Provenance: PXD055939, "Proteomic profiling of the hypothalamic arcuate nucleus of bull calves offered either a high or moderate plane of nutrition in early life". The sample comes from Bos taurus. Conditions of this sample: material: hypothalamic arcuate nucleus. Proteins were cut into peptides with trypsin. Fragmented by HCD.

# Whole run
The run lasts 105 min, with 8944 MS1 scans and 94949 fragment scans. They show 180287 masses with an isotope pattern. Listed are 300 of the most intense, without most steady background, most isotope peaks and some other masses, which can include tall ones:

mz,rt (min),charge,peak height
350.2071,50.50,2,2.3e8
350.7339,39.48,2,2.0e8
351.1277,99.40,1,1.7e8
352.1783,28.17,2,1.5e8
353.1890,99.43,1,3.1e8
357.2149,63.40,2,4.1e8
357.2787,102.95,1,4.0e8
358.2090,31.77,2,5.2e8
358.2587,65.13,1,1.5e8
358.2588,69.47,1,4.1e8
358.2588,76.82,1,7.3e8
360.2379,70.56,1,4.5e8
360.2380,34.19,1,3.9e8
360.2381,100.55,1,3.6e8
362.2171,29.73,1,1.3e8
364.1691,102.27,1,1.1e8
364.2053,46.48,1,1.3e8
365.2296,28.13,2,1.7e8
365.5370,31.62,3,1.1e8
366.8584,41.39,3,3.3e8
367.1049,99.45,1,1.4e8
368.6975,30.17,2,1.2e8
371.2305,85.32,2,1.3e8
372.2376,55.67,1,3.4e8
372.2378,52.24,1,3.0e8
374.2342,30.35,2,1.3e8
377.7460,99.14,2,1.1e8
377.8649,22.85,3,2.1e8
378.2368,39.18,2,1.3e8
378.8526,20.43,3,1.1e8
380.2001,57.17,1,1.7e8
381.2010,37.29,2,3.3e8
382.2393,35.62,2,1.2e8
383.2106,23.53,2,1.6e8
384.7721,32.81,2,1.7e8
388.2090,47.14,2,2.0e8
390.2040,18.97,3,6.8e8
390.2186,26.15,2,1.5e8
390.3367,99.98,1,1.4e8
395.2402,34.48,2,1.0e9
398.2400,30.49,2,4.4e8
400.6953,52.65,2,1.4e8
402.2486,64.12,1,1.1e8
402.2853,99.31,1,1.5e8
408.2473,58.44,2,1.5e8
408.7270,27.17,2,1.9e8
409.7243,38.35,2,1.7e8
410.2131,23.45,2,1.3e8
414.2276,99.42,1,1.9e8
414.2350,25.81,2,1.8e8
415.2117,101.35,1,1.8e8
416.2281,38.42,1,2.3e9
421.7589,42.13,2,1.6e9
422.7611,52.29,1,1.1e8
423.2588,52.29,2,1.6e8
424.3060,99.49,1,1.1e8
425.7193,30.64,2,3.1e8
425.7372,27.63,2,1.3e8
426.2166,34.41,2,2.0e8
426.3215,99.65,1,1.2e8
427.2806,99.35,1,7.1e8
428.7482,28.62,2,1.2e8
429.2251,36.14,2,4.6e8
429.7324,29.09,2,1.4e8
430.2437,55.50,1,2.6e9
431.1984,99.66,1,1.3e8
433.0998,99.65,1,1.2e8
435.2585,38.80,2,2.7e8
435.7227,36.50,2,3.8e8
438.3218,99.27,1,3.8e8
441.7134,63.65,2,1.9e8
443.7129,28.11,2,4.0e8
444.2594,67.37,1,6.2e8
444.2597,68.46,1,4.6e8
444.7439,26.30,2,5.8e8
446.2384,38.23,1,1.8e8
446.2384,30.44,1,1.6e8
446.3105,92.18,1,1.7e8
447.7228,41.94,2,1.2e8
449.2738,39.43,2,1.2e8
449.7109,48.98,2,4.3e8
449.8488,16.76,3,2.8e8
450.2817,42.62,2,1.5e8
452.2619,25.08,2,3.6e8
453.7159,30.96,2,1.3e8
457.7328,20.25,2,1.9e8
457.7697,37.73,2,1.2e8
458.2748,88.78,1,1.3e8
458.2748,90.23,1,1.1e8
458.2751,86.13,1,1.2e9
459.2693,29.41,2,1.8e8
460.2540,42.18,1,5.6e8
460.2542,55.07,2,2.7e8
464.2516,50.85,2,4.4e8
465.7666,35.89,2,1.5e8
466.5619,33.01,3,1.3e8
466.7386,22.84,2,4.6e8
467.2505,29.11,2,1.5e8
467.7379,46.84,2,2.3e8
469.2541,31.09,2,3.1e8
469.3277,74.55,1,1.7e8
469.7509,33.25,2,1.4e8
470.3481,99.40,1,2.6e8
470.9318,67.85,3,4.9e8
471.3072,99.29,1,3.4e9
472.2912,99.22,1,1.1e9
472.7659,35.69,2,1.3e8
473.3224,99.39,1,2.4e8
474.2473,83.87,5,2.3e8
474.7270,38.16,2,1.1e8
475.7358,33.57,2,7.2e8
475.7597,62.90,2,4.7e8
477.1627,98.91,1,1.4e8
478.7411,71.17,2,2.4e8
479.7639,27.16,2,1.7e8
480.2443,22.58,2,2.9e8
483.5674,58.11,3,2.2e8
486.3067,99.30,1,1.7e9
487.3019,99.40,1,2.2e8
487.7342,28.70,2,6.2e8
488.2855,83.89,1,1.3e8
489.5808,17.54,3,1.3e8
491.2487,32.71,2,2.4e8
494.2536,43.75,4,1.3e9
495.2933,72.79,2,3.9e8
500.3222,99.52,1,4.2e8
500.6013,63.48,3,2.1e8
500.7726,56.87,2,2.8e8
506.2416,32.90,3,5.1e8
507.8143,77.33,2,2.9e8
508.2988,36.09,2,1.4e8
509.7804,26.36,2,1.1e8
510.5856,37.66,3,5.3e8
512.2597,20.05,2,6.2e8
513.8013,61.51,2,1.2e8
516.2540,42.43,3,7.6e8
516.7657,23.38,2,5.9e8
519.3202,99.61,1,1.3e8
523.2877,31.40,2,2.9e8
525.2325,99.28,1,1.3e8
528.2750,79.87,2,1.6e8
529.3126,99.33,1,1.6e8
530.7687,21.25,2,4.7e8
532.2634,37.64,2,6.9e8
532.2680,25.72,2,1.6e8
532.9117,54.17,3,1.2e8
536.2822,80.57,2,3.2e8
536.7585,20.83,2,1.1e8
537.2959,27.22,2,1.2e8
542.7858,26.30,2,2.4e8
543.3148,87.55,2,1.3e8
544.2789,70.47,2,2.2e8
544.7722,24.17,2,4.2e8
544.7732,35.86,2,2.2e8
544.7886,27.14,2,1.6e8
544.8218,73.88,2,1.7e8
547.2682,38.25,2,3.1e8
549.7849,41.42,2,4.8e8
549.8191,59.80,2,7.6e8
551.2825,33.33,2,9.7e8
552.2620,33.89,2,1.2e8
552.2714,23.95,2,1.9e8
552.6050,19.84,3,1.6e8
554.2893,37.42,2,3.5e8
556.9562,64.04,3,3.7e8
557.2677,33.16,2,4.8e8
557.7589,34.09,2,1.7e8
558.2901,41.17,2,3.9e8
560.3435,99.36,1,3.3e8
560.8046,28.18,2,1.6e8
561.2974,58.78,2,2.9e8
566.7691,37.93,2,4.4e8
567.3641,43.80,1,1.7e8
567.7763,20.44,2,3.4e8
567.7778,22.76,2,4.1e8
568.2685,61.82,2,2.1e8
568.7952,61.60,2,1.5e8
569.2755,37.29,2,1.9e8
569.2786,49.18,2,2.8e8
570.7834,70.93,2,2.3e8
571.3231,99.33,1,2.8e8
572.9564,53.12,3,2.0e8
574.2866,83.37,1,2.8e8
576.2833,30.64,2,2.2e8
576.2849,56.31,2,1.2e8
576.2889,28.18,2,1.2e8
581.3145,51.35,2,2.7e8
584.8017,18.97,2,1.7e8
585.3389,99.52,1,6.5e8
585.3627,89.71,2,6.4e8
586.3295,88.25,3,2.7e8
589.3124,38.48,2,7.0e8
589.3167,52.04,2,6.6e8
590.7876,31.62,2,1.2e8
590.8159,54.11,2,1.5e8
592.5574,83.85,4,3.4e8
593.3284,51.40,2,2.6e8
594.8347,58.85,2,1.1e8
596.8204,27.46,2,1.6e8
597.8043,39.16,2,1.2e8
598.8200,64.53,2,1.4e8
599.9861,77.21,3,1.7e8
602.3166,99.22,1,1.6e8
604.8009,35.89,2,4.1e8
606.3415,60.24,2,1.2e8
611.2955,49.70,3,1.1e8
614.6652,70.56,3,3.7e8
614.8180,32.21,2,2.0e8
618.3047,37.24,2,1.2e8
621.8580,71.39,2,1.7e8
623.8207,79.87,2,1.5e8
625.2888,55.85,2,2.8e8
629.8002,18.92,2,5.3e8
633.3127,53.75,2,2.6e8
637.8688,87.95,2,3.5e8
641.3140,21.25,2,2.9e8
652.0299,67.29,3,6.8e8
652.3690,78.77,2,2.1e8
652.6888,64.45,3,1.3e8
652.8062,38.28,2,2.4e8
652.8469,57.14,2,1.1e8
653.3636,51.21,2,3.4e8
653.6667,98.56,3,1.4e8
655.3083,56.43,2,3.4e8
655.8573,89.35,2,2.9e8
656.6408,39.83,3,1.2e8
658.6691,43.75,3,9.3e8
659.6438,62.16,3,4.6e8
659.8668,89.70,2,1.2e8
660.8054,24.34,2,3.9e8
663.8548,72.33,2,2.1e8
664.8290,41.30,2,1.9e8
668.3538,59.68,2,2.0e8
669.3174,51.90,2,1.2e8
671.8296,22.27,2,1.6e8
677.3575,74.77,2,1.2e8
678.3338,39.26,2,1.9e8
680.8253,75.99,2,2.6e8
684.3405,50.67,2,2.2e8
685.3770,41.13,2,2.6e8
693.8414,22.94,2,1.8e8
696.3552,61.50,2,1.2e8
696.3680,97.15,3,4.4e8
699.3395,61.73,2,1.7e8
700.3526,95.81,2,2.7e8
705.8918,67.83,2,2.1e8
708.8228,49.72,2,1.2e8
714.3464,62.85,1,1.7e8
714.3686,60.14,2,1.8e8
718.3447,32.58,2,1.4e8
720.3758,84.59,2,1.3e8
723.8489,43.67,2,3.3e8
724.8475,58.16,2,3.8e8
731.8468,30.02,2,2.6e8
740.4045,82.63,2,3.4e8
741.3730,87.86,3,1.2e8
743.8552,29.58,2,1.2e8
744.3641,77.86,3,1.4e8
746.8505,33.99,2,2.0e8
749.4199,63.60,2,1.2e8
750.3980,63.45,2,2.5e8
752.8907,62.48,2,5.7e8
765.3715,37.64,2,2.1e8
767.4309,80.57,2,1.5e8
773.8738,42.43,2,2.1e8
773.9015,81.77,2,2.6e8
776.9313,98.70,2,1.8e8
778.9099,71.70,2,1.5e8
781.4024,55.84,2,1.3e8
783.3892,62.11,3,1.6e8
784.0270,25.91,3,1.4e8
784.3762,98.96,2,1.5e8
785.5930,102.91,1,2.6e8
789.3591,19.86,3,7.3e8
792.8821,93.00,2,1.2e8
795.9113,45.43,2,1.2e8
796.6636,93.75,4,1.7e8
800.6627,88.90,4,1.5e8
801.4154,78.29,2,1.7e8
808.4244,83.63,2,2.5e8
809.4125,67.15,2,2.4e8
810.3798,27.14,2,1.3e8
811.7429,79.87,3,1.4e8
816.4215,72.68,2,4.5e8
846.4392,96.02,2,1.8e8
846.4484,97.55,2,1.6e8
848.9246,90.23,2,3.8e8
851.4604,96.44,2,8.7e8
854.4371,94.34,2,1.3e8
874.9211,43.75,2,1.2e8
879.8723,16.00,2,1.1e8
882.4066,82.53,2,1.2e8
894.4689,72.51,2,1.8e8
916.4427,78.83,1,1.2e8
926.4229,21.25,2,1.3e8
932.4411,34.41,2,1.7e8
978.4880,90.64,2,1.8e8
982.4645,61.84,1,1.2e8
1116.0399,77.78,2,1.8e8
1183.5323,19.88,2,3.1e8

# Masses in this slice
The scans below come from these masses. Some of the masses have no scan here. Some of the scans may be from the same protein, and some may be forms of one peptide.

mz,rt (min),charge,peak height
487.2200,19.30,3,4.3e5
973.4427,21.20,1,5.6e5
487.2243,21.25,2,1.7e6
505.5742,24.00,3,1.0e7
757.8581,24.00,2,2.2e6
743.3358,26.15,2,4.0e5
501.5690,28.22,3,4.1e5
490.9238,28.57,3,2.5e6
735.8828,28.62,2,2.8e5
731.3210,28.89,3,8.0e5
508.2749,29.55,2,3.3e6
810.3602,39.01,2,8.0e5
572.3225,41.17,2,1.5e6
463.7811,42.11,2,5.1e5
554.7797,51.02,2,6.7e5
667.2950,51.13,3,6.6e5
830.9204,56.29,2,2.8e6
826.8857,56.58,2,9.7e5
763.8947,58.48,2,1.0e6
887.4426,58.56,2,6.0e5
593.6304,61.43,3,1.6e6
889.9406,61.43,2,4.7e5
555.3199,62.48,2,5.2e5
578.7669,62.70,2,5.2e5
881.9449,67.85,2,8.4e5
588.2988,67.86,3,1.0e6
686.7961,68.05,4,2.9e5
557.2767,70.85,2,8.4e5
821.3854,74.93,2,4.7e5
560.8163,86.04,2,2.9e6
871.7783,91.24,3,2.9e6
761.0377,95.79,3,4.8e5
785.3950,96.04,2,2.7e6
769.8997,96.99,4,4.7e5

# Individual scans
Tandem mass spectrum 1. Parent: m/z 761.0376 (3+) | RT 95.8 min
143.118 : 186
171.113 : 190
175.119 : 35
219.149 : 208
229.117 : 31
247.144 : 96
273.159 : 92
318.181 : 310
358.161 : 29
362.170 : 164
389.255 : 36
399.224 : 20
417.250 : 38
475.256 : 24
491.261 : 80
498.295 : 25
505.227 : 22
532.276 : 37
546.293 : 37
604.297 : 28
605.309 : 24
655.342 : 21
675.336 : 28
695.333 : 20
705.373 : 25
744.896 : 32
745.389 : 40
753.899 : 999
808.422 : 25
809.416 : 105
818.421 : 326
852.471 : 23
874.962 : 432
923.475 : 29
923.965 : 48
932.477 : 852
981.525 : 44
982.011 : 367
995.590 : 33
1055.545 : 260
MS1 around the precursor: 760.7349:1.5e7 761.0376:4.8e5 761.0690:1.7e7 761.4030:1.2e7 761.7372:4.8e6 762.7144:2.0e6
Ions assigned: y1 175.12, y5 695.33, y6 808.42
Best hit: SVAHLFADETSSEVLDELYR
Assignment confidence: 0.60
Close rivals: none

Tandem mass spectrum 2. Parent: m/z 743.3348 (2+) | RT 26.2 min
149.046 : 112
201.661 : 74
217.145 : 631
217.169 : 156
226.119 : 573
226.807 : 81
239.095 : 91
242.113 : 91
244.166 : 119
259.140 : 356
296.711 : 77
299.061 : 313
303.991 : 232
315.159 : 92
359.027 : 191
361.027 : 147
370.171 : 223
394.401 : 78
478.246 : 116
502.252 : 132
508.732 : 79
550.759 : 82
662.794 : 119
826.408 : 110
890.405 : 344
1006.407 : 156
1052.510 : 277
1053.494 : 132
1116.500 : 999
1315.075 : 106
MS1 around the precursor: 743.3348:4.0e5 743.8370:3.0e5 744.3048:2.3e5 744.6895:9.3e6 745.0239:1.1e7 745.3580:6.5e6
Ions assigned: b3 242.11, b4 370.17, y4 478.25, y12-NH3^2 662.79, y8-CH4SO 826.41, y8 890.41, y10 1116.50
Best hit: SGPQPEPEADGVM(ox)R
Assignment confidence: 0.90
Close rivals: none

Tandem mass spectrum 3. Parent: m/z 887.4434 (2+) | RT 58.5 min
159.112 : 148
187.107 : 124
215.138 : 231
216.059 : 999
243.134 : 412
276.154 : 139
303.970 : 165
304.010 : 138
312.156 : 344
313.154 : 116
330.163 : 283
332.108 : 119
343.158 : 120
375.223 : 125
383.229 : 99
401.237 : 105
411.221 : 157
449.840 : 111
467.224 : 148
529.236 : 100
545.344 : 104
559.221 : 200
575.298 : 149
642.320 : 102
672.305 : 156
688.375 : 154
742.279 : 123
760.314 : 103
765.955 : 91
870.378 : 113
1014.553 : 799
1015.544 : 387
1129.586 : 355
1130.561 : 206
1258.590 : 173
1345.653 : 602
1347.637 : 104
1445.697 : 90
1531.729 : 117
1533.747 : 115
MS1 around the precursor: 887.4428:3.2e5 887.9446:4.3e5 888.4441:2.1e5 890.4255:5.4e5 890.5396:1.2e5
Ions assigned: SV-CO internal 159.11, SV internal 187.11, a2 215.14, b2 243.13, y2 276.15, b3-H2O 312.16, b3 330.16, SED internal 332.11, y3 375.22, b4-H2O 411.22, y5 575.30, y6 688.38, y9 1014.55, y10 1129.59, y12 1345.65, y14 1531.73
Best hit: LESVSEDPTQLAEVEK
Assignment confidence: 0.99
Close rivals: none

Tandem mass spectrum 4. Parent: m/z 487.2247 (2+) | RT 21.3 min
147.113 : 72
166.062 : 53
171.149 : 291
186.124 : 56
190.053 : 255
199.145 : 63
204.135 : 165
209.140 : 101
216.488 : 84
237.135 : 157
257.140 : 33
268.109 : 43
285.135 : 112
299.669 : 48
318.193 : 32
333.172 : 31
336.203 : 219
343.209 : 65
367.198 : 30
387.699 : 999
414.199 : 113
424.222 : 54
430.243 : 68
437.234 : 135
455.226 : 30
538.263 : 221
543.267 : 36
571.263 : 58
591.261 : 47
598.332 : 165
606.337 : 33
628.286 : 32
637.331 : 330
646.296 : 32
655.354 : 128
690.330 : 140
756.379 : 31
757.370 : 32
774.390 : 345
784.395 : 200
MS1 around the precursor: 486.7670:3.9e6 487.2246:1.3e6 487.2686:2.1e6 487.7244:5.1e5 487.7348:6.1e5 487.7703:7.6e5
Ions assigned: b1 190.05, y6^2 299.67, y3 343.21, PASPA internal 424.22, y4 430.24, parent-CH4SO^2 455.23, y6 598.33, y7 655.35, y8 784.40
Best hit: (ac)-M(ox)EGPASPAR
Assignment confidence: 0.99
Close rivals: none

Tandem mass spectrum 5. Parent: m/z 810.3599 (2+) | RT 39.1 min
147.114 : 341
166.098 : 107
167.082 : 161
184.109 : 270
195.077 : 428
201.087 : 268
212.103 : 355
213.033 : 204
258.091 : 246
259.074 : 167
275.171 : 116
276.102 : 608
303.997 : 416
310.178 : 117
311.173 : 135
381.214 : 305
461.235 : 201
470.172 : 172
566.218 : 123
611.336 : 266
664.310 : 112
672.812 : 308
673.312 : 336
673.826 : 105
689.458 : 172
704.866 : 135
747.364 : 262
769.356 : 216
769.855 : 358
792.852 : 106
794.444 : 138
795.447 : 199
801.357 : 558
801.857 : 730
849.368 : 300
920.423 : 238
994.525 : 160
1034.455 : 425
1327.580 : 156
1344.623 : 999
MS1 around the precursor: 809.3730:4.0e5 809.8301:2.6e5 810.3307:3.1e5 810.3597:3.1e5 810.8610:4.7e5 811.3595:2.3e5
Ions assigned: y1 147.11, b2-CH4SO 212.10, b2-H2O 258.09, b2-NH3 259.07, y3 275.17, b2 276.10, PNV internal 311.17, y5 461.24, b4-NH3 470.17, y13-NH3^2 664.31, y13^2 672.81, y13^2 M+1 673.31, parent-H2O^2 801.36, parent-NH3^2 801.86, y8 849.37, y9 920.42, y10 1034.46, y13-NH3 1327.58, y13 1344.62
Best hit: QM(ox)PNVNASWDGEGAK
Assignment confidence: 0.99
Close rivals: none

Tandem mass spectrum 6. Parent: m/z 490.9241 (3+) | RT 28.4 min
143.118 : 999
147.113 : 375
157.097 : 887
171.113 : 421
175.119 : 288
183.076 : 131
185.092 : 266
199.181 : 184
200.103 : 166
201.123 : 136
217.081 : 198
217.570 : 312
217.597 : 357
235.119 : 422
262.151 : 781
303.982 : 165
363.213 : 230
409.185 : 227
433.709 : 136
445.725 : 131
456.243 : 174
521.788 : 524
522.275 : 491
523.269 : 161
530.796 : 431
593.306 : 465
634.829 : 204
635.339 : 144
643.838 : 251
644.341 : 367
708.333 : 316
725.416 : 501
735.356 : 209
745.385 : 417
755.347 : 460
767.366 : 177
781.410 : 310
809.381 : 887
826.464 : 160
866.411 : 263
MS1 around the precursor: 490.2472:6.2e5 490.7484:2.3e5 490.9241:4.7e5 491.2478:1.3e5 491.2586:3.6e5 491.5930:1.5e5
Ions assigned: y1 147.11, a2 157.10, b2 185.09, y7^2 363.21, y10-H2O^2 521.79, y10-NH3^2 522.28, y10^2 530.80, y12-H2O^2 634.83, y12^2 643.84, y12^2 M+1 644.34, y7 725.42, y8 826.46
Best hit: SPPEPHTPPSTPVK
Assignment confidence: 0.90
Close rivals: none
Likely also present: AVTDAIM(ox)SR [z=2] - b2 171.11, y1 175.12, y2 262.15, y3 409.19, y5 593.31, y6 708.33, y7 809.38

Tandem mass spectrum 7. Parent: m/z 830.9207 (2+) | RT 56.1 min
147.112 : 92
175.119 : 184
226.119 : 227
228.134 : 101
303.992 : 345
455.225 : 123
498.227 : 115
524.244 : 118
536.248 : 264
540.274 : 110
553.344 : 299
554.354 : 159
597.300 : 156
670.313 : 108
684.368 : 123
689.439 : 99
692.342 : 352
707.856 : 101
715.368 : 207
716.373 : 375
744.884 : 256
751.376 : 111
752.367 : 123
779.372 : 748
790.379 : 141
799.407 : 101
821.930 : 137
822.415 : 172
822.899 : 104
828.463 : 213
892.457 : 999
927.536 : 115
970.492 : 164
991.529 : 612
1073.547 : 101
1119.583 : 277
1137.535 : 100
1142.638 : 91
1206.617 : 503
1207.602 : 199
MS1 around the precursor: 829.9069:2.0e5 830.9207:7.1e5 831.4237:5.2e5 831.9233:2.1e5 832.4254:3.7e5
Ions assigned: y1 175.12, PQ internal 226.12, QV internal 228.13, b5 455.23, b6-H2O 524.24, y4 536.25, b7 670.31, y13-CH4SO^2 684.37, y6 692.34, y13-NH3^2 707.86, y13^2 716.37, y14^2 744.88, b8-H2O 751.38, b8-NH3 752.37, y7 779.37, parent-NH3^2 822.42, y8-CH4SO 828.46, y8 892.46, y9 991.53, y10 1119.58, y11 1206.62
Best hit: TAGPQSQVLSGVVM(ox)DR
Assignment confidence: 0.99
Close rivals: none

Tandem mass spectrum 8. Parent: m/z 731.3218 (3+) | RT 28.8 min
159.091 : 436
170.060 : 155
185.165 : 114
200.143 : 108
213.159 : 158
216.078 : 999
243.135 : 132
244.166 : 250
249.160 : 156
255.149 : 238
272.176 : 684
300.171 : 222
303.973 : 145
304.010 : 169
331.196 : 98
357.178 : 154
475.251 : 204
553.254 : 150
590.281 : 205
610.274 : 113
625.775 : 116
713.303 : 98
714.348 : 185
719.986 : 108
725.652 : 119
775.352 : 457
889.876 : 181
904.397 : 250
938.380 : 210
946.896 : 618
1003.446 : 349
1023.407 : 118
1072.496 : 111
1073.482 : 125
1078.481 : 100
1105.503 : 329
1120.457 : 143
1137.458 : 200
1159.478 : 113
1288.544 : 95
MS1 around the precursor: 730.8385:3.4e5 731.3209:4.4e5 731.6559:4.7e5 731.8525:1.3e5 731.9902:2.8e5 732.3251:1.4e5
Ions assigned: W immonium 159.09, y2 244.17, a2 272.18, b2 300.17, y3 331.20, y5 475.25, y6 590.28, parent-NH3^3 725.65, y8 775.35, y18^2 889.88, y9 904.40, y19-NH3^2 938.38, y19^2 946.90, y20^2 1003.45, b20^2 1023.41, b10 1072.50, y11 1120.46, b12 1288.54
Best hit: WLNSGRGDDASEEGQN(deam)GSSPK
Assignment confidence: 0.98
Close rivals: none

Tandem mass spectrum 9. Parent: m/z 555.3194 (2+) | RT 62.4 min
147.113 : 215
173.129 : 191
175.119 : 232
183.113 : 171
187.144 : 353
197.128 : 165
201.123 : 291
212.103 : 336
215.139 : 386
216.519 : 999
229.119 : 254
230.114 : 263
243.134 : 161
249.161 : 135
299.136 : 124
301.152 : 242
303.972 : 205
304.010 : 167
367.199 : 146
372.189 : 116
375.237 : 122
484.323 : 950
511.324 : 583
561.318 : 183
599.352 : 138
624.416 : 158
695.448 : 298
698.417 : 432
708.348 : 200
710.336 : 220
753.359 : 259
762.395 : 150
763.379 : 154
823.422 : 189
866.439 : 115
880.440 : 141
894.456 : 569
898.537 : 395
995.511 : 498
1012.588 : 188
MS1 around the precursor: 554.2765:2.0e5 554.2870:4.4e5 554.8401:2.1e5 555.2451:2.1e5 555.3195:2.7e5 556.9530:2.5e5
Ions assigned: y1 175.12, b2 212.10, b3 299.14, y4 484.32, y5 599.35, y6 698.42, y8 898.54, y9 1012.59
Best hit: PNSIVDPLVR
Assignment confidence: 0.99
Close rivals: none

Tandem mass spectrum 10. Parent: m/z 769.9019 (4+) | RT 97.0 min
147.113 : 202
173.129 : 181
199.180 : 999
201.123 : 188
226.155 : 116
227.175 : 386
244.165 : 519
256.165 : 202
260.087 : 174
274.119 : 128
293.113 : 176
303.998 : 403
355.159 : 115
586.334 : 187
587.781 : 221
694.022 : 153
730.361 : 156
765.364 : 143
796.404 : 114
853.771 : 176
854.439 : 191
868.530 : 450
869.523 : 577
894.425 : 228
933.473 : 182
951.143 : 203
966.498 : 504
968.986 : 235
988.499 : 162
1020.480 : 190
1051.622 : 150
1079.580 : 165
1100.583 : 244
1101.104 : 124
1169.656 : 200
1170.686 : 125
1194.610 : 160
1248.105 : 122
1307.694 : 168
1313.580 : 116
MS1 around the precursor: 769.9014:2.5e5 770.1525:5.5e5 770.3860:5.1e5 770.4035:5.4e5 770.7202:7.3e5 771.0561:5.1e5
Ions assigned: y1 147.11, y16^2 933.47, y8 966.50, y17^2 968.99, y28^3 988.50, y9 1079.58, y10 1194.61, y11 1307.69
Best hit: IALN(deam)VAGKGDSLASWDGILDLPEQNTIHK
Assignment confidence: 0.75
Close rivals: IALNVAGKGDSLASWDGILDLPEQNTIHK selected as M+1, probability 0.15
The extra dalton could be deamidation or an isotope peak.

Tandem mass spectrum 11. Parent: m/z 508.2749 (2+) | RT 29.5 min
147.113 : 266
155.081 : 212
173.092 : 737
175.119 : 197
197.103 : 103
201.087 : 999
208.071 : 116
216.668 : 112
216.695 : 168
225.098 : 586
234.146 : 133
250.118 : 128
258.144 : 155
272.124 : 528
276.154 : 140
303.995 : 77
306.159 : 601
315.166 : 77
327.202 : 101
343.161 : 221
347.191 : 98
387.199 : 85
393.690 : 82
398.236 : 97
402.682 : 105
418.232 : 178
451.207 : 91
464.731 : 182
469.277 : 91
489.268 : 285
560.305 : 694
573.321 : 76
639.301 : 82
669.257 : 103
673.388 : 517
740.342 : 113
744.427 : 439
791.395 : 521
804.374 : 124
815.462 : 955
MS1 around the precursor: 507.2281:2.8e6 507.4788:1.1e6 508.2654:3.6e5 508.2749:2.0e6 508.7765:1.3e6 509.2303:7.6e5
Ions assigned: y1 147.11, a2 173.09, b2 201.09, y2-H2O 258.14, b3 272.12, y2 276.15, a4 315.17, AALA internal 327.20, b4 343.16, y3 347.19, y4 418.23, y5 489.27, y6 560.31, y7 673.39, y8 744.43, y9 815.46
Best hit: AEAALAAAAEK
Assignment confidence: 0.99
Close rivals: none

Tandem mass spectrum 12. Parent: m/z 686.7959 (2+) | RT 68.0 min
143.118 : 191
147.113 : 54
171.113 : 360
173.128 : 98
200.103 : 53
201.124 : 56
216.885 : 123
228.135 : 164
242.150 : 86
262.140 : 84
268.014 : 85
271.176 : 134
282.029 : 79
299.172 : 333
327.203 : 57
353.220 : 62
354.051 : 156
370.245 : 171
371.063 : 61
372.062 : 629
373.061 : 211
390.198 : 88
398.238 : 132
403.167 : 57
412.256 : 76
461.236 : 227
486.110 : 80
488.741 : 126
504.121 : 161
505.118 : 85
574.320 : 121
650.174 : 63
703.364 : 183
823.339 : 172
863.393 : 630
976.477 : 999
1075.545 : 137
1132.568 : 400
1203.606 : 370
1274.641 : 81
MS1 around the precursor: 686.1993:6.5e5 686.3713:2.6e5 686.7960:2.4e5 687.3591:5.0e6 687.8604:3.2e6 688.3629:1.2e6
Ions assigned: a2 173.13, b2 201.12, y6-H2O^2 403.17, y6 823.34
Best hit: SLDSFPEDFC(cam)R
Assignment confidence: 0.40
Close rivals: none
Likely also present: VAAGVLC(cam)ELAQDK [z=2] - y1 147.11, b2 171.11, b3 242.15, y2 262.14, b4 299.17, y3 390.20, b5 398.24, y4 461.24, y5 574.32, y6 703.36, y7 863.39, y8 976.48, y9 1075.55, y10 1132.57, y11 1203.61, y12 1274.64

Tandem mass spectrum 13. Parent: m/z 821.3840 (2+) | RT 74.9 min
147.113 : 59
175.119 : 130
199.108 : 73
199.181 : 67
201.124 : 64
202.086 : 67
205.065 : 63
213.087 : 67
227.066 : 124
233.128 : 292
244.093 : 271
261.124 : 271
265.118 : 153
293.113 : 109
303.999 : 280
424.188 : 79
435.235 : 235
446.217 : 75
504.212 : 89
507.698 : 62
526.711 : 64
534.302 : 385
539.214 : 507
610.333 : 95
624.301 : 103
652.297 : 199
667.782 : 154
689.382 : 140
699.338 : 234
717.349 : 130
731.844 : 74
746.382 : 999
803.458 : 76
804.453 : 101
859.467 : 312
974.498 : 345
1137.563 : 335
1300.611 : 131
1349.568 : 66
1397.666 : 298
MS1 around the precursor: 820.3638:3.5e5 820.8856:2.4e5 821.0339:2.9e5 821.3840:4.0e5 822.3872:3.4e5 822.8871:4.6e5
Ions assigned: y1 175.12, PD internal 213.09, b2-NH3 227.07, PY-CO internal 233.13, b2 244.09, PY internal 261.12, PYY internal 424.19, y3 435.24, b4 504.21, y4 534.30, PYYD internal 539.21, PYYDI internal 652.30, y11^2 699.34, y6 746.38, y7 859.47, y8 974.50, y9 1137.56, y10 1300.61, y11 1397.67
Best hit: DQPYYDIPDVPYR selected as M+1
Assignment confidence: 0.99
Close rivals: none

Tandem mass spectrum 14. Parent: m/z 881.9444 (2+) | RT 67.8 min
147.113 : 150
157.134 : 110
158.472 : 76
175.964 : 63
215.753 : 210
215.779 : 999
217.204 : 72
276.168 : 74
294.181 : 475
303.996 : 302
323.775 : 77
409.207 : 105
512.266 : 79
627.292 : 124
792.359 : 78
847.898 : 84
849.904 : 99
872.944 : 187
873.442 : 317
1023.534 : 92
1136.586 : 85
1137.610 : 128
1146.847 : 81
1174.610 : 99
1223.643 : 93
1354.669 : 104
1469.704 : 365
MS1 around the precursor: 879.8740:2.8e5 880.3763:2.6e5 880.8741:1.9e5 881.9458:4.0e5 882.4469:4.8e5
Ions assigned: y1 147.11, y2 294.18, y3 409.21, b9^2 512.27, y5 627.29, parent-H2O^2 872.94, parent-NH3^2 873.44, b9 1023.53, b10 1136.59, b11 1223.64, b12 1354.67, b13 1469.70
Best hit: RPLQAEEQALSMDFK
Assignment confidence: 0.90
Close rivals: none

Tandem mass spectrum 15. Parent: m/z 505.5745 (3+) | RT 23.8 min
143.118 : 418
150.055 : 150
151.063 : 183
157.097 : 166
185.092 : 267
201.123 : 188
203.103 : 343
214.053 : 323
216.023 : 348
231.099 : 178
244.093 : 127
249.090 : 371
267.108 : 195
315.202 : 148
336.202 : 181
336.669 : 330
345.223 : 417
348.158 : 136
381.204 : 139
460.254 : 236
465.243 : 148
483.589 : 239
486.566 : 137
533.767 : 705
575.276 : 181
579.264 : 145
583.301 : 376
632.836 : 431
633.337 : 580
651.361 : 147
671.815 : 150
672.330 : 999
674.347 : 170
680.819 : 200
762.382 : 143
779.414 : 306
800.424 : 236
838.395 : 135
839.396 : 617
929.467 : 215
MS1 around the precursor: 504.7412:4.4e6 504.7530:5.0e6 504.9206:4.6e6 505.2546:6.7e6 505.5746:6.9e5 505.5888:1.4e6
Ions assigned: y3^2 203.10, y12^3 486.57, y11-H2O^2 671.82, y11^2 680.82
Best hit: GPEENLDQAREEK
Assignment confidence: 0.60
Close rivals: none

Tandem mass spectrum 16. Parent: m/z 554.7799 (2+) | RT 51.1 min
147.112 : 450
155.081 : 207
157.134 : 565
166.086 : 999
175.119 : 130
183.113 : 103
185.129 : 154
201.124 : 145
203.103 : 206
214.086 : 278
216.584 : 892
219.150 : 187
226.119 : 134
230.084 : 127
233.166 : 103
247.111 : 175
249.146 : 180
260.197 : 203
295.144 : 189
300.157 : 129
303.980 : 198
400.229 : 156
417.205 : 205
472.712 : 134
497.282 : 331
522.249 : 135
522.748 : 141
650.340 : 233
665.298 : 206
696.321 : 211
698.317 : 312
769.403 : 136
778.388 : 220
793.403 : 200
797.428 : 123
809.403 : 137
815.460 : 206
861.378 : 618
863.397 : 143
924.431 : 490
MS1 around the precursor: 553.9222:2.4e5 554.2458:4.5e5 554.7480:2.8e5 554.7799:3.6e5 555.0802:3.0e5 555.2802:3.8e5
Ions assigned: y1 147.11, a2 157.13, b2 185.13, b3 300.16, y6 696.32, y7 809.40, y8 924.43
Best hit: ALDLDEAAYK
Assignment confidence: 0.90
Close rivals: none

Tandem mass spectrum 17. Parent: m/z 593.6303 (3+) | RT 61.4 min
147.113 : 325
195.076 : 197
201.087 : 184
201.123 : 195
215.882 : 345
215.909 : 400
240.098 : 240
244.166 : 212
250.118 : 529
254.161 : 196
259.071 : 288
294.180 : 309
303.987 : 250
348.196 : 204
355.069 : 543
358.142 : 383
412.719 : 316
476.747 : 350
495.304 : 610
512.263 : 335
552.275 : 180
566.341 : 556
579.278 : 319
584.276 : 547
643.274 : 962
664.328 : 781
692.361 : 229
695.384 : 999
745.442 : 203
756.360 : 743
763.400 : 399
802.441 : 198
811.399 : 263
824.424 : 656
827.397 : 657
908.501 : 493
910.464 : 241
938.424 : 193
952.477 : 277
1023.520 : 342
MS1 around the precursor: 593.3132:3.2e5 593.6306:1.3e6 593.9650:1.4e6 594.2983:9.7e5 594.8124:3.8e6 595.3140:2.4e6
Against scan 14, the neutral mass is about 15.99 Da heavier. Recurring here: scan 14's b9, b9^2, y1 and y2. Moved by the same mass: scan 14's y5 to 643.27.
Ions assigned: y1 147.11, AE internal 201.09, LS internal 201.12, b2 254.16, y2 294.18, b6^2 348.20, b7^2 412.72, b8^2 476.75, b4 495.30, b9^2 512.26, b5 566.34, y5-CH4SO 579.28, y5 643.27, y6-CH4SO 692.36, b6 695.38, y6 756.36, y7-CH4SO 763.40, b7 824.42, y7 827.40, y8-NH3 938.42, b8 952.48, b9 1023.52
Best hit: RPLQAEEQALSM(ox)DFK
Assignment confidence: 0.99
Close rivals: none

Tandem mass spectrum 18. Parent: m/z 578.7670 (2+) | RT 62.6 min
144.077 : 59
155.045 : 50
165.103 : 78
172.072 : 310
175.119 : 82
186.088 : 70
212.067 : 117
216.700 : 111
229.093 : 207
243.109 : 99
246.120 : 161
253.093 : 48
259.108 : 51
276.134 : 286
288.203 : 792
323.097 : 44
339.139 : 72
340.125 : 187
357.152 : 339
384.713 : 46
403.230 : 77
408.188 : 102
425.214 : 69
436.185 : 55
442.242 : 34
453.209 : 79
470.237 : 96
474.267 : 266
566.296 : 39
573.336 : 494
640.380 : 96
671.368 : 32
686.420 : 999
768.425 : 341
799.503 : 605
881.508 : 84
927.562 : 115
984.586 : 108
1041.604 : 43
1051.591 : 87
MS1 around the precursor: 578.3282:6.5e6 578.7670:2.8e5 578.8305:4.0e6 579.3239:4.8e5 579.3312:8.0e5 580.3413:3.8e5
Ions assigned: nothing assigned
Best hit: not identified
Some peaks fit a peptide that may have been co-isolated: NGGQILVADLR [z=2] - b2 172.07, y1 175.12, b3 229.09, y2 288.20, b4 357.15, y3 403.23, b5 470.24, y4 474.27, y5 573.34, y6 686.42, y7 799.50, y8 927.56, y9 984.59, y10 1041.60

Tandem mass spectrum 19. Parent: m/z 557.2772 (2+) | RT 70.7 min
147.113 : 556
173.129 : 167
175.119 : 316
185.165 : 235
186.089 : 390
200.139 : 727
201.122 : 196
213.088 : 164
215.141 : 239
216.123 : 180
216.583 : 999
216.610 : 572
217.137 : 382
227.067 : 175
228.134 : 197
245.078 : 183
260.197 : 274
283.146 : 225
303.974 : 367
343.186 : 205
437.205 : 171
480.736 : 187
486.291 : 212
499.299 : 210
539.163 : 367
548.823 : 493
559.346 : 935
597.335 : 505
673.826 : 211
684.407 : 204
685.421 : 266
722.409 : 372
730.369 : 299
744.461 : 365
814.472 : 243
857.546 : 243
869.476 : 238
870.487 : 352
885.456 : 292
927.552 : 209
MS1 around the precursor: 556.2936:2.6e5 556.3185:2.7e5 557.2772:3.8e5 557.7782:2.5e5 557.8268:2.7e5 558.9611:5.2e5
Ions assigned: y1 147.11, b2-H2O 227.07, b2 245.08, y2 260.20, y5 559.35, y6 722.41, y7 869.48
Best hit: EDFYGEILK
Assignment confidence: 0.99
Close rivals: none

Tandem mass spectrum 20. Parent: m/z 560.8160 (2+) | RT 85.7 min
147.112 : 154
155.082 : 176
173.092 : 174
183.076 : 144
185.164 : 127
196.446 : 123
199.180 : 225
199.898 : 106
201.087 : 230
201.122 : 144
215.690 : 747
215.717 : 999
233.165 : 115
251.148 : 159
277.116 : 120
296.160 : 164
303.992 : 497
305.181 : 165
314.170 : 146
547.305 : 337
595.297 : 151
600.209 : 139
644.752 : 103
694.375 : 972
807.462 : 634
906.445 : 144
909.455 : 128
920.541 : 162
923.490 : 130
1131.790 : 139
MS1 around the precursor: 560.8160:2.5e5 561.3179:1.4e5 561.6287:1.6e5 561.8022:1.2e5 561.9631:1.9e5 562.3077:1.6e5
Ions assigned: y1 147.11, a2 173.09, b2-H2O 183.08, b2 201.09, FE internal 277.12, b3-H2O 296.16, y3 305.18, b3 314.17, y5 547.31, y6 694.38, y7 807.46, y8 920.54
Best hit: EALLFELGTK
Assignment confidence: 0.99
Close rivals: none

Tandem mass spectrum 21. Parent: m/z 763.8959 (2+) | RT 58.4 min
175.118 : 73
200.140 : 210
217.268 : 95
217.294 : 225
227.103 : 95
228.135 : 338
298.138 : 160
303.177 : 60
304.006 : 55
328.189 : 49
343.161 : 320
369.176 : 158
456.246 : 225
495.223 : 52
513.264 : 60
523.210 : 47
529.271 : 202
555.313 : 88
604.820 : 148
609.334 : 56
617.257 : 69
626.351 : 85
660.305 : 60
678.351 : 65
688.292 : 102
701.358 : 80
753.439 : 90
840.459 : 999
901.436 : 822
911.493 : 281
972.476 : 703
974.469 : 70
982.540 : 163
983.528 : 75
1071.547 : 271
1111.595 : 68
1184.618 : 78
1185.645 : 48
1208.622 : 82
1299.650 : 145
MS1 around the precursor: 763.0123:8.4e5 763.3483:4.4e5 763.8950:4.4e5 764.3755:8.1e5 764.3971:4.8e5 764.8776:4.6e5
Ions assigned: y1 175.12, a2 200.14, b2 228.14, y2 303.18, DLV internal 328.19, b3 343.16, b4 456.25, b5 555.31, b6 626.35, y8 901.44, y9 972.48, y10 1071.55, y11 1184.62, y12 1299.65
Best hit: NLDLVAPTAEEAQR
Assignment confidence: 0.99
Close rivals: none
Likely also present: GDFPEAAPLTPEQR [z=2] - y4 529.27, b6 617.26, b7 688.29, y7 840.46, y8 911.49, y11 1208.62

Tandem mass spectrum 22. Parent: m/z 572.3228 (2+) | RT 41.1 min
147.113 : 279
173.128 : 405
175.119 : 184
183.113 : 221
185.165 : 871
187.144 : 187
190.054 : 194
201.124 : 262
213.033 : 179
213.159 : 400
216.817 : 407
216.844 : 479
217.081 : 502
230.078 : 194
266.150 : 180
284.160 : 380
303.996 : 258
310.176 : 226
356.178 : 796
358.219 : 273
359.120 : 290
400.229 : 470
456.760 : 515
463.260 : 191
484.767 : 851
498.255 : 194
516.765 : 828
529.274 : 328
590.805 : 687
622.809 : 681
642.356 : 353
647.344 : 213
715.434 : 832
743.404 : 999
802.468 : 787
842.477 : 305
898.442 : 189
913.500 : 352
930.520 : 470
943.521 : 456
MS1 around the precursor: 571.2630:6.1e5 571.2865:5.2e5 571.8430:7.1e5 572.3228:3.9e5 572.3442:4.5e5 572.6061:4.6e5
Ions assigned: a2 173.13, y1 175.12, b2-H2O 183.11, b2 201.12, b3-H2O 284.16, y4 400.23, y9-H2O^2 463.26, y5 529.27, y6 642.36, y7 743.40, y8 842.48, y9 943.52
Best hit: TVTVTLEPAGR
Assignment confidence: 0.99
Close rivals: none

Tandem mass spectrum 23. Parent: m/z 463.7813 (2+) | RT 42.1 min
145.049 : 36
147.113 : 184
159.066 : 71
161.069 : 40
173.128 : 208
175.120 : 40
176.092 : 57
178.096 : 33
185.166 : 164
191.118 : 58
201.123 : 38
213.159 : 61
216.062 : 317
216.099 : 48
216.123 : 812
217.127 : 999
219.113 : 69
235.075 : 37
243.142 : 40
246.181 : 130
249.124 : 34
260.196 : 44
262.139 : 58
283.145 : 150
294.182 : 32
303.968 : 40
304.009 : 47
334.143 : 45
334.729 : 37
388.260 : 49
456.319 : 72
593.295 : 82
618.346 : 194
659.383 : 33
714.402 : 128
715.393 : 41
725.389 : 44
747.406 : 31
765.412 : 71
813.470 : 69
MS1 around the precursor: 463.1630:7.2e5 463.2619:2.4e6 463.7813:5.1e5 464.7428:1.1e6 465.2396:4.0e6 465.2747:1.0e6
Ions assigned: y1 147.11, a2 185.17, b2 213.16, y2 260.20, y4 456.32, y6 714.40, y7 813.47
Best hit: IVEEPVLK
Assignment confidence: 0.99
Close rivals: none

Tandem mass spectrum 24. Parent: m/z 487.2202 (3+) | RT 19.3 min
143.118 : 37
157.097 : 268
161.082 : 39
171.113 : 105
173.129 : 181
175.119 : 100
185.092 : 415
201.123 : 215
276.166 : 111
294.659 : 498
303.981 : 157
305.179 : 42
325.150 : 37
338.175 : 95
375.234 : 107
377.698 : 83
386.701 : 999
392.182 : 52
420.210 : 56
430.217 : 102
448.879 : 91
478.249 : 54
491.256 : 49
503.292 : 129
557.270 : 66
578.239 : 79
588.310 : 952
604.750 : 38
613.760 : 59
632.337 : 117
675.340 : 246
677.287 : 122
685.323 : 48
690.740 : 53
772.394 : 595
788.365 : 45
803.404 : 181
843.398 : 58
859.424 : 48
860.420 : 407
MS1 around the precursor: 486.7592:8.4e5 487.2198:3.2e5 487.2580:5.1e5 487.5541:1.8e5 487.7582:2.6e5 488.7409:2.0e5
Ions assigned: y3 305.18, y7^2 392.18, y4 420.21, y11^3 448.88, y5 557.27, b9^2 578.24, b10-H2O^2 604.75, b10^2 613.76, b5 677.29
Best hit: DFREEPEHDASK
Assignment confidence: 0.90
Close rivals: none
Likely also present: LSPSPTSQR [z=2] - y1 175.12, b2 201.12, y4 491.26, y5 588.31, y6 675.34, y7 772.39, y8 859.42

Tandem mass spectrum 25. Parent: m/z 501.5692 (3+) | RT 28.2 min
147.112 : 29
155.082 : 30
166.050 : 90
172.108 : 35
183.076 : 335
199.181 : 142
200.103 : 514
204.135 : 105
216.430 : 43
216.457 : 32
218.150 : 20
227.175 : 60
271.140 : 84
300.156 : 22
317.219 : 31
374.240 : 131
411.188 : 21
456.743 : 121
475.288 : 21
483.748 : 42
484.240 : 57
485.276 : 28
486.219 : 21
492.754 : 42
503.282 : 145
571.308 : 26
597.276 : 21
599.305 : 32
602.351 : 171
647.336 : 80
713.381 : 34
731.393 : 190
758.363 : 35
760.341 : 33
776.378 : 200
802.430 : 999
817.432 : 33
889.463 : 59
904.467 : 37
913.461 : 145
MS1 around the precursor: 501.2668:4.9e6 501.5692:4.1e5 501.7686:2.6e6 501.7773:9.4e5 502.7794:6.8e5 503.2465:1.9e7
Ions assigned: y1 147.11, y2 218.15
Best hit: ESC(cam)ESHLGLAGSGAK
Assignment confidence: 0.55
Close rivals: EYIYM(ox)HFGEVAK, probability 0.05
Another sequence also explains some of the peaks.

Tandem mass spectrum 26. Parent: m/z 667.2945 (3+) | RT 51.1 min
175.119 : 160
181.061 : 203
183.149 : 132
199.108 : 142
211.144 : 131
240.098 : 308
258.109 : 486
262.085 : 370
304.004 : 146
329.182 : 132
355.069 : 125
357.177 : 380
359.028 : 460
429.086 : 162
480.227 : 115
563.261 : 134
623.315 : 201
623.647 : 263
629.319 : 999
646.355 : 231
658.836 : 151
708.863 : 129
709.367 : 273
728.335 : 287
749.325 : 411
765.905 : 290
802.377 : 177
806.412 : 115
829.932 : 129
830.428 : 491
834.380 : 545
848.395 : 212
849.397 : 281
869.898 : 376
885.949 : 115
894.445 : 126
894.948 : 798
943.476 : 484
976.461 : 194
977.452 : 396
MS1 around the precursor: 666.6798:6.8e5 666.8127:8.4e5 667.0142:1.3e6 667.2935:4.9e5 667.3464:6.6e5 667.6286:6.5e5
Ions assigned: b2 262.09, y11^2 728.34, y13-CH4SO^2 802.38, y13^2 834.38, y14^2 869.90
Best hit: NM(ox)APDLRQDFNMM(ox)EQK
Assignment confidence: 0.35
Close rivals: NM(ox)APDLRQDFNM(ox)MEQK, probability 0.20
Localization is not certain.

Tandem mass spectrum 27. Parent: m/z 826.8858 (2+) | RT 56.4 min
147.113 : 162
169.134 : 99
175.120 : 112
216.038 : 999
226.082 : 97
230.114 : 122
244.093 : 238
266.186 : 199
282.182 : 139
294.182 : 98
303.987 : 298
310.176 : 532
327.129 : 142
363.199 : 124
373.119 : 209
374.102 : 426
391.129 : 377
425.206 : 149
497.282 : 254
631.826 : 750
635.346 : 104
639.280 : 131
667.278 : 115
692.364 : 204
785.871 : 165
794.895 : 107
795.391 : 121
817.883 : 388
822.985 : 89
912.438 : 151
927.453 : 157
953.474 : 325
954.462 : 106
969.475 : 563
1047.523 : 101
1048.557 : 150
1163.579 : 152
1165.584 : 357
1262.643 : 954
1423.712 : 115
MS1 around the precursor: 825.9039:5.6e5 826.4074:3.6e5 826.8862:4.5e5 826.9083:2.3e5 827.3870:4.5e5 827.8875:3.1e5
Ions assigned: y1 147.11, b2-H2O 226.08, b2 244.09, PPV internal 294.18, y2 310.18, b3-CH4SO 327.13, b3-H2O 373.12, b3-NH3 374.10, b3 391.13, y3 425.21, y12^2 631.83, y5 635.35, b6-NH3 667.28, y6 692.36, parent-H2O^2 817.88, y8 912.44, y9 969.48, y11 1165.58, y12 1262.64
Best hit: QDM(ox)PPVGGYGPIDYK
Assignment confidence: 0.99
Close rivals: none

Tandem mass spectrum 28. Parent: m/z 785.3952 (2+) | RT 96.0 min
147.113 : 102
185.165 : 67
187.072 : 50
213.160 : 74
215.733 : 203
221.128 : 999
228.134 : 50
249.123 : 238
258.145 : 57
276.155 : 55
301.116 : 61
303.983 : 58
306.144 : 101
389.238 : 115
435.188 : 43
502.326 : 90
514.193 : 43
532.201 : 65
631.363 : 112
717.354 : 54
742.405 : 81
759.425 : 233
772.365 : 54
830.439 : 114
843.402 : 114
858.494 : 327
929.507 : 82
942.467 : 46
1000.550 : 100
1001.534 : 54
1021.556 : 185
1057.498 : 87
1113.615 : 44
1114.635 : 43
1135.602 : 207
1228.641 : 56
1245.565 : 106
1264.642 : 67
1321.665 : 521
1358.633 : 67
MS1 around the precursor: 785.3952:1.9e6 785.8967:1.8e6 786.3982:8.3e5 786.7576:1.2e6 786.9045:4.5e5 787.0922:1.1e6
Ions assigned: y1 147.11, GE internal 187.07, a2 221.13, VQ internal 228.13, b2 249.12, y2-H2O 258.15, y2 276.16, GEN internal 301.12, b3 306.14, y3 389.24, b4 435.19, y4 502.33, b5-NH3 532.20, y5 631.36, y6-NH3 742.41, y6 759.43, y7 858.49, y8 1021.56, y9 1135.60, y10 1264.64, y11 1321.67
Best hit: TFGENYVQELLEK
Assignment confidence: 0.99
Close rivals: none
Likely also present: IVIGMDVAASEFYR [z=2] - b2 213.16, y6 772.37, y7 843.40, y8 942.47, y9 1057.50, y12 1358.63

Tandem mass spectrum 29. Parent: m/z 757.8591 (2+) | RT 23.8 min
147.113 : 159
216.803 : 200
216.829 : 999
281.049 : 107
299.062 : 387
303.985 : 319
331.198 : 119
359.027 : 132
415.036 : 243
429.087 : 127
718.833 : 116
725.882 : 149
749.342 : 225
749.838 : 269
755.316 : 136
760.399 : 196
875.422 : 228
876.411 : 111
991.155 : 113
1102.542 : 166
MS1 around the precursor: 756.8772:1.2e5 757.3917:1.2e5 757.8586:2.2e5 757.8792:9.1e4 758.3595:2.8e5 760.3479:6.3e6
Ions assigned: y1 147.11, parent-NH3^2 749.34, parent-NH3^2 M+1 749.84, b7 755.32, y6 760.40, y7 875.42, y9 1102.54
Best hit: GPEENLDQAREEK
Assignment confidence: 0.90
Close rivals: none

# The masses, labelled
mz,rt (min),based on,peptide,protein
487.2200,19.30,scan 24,DFREEPEHDASK,TACC1
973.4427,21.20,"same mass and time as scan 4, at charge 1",(ac)-M(ox)EGPASPAR,CYB561
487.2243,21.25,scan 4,(ac)-M(ox)EGPASPAR,CYB561
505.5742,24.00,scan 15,GPEENLDQAREEK (uncertain),"ADD1, if the peptide is right"
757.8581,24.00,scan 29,GPEENLDQAREEK,ADD1
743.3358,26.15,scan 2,SGPQPEPEADGVM(ox)R,RFK
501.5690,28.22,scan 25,ESC(cam)ESHLGLAGSGAK (uncertain),"TACC1, if the peptide is right"
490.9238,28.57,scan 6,SPPEPHTPPSTPVK,ADD1
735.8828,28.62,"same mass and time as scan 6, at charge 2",SPPEPHTPPSTPVK,ADD1
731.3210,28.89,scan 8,WLNSGRGDDASEEGQN(deam)GSSPK,ADD1
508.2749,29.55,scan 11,AEAALAAAAEK,SELENOH
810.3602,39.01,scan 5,QM(ox)PNVNASWDGEGAK,PDHX
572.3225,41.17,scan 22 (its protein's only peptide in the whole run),TVTVTLEPAGR,MGC160092 protein (A5PJL7) (rests on one peptide)
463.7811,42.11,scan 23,IVEEPVLK,PI4KA
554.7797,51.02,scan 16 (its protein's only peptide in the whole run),ALDLDEAAYK,GAS6 (rests on one peptide)
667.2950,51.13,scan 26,NM(ox)APDLRQDFNMM(ox)EQK (only a guess),"ADD1, if the peptide is right"
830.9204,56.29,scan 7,TAGPQSQVLSGVVM(ox)DR,ADD1
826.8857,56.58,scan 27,QDM(ox)PPVGGYGPIDYK,NDUFA13
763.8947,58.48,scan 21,NLDLVAPTAEEAQR,PLCD3
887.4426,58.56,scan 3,LESVSEDPTQLAEVEK,SCYL1
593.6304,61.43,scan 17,RPLQAEEQALSM(ox)DFK,CYB561
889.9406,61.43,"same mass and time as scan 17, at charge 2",RPLQAEEQALSM(ox)DFK,CYB561
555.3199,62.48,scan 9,PNSIVDPLVR,PLCD3
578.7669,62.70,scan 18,not assigned,-
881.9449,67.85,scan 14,RPLQAEEQALSMDFK,CYB561
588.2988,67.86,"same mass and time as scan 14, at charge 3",RPLQAEEQALSMDFK,CYB561
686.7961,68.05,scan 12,SLDSFPEDFC(cam)R (only a guess),"SCYL1, if the peptide is right"
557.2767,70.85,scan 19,EDFYGEILK,RFK
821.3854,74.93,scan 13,DQPYYDIPDVPYR selected as M+1,PI4KA
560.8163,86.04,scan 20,EALLFELGTK,CYB561
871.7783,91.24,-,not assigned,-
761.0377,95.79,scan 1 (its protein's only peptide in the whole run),SVAHLFADETSSEVLDELYR (uncertain),"TNFAIP8L2, if the peptide is right (rests on one peptide)"
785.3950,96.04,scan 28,TFGENYVQELLEK,PLPBP
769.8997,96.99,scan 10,IALN(deam)VAGKGDSLASWDGILDLPEQNTIHK (uncertain),TBC1D23

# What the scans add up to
- Scans 2 and 19: 2 peptides of Riboflavin kinase (RFK, F6R223). These scans cover residues 174-187 and 273-281 of its 340 residues.
- Scans 4, 14, 17 and 20: 3 peptides of Transmembrane ascorbate-dependent reductase CYB561 (CYB561, P10897). These scans cover residues 1-9, 182-191 and 227-241 of its 252 residues.
- Scans 6, 7, 8 and 29: 4 peptides of Alpha-adducin (ADD1, A0A3Q1MTX3). These scans cover residues 447-467, 516-531, 616-628 and 631-644 of its 769 residues. Scans 15 and 26 may belong here too.
- Scans 9 and 21: 2 peptides of Phosphoinositide phospholipase C (PLCD3, A0AAA9SDK5). These scans cover residues 145-158 and 745-754 of its 885 residues.
- Scans 13 and 23: 2 peptides of Phosphatidylinositol 4-kinase alpha (PI4KA, O02811). These scans cover residues 339-346 and 1028-1040 of its 2102 residues.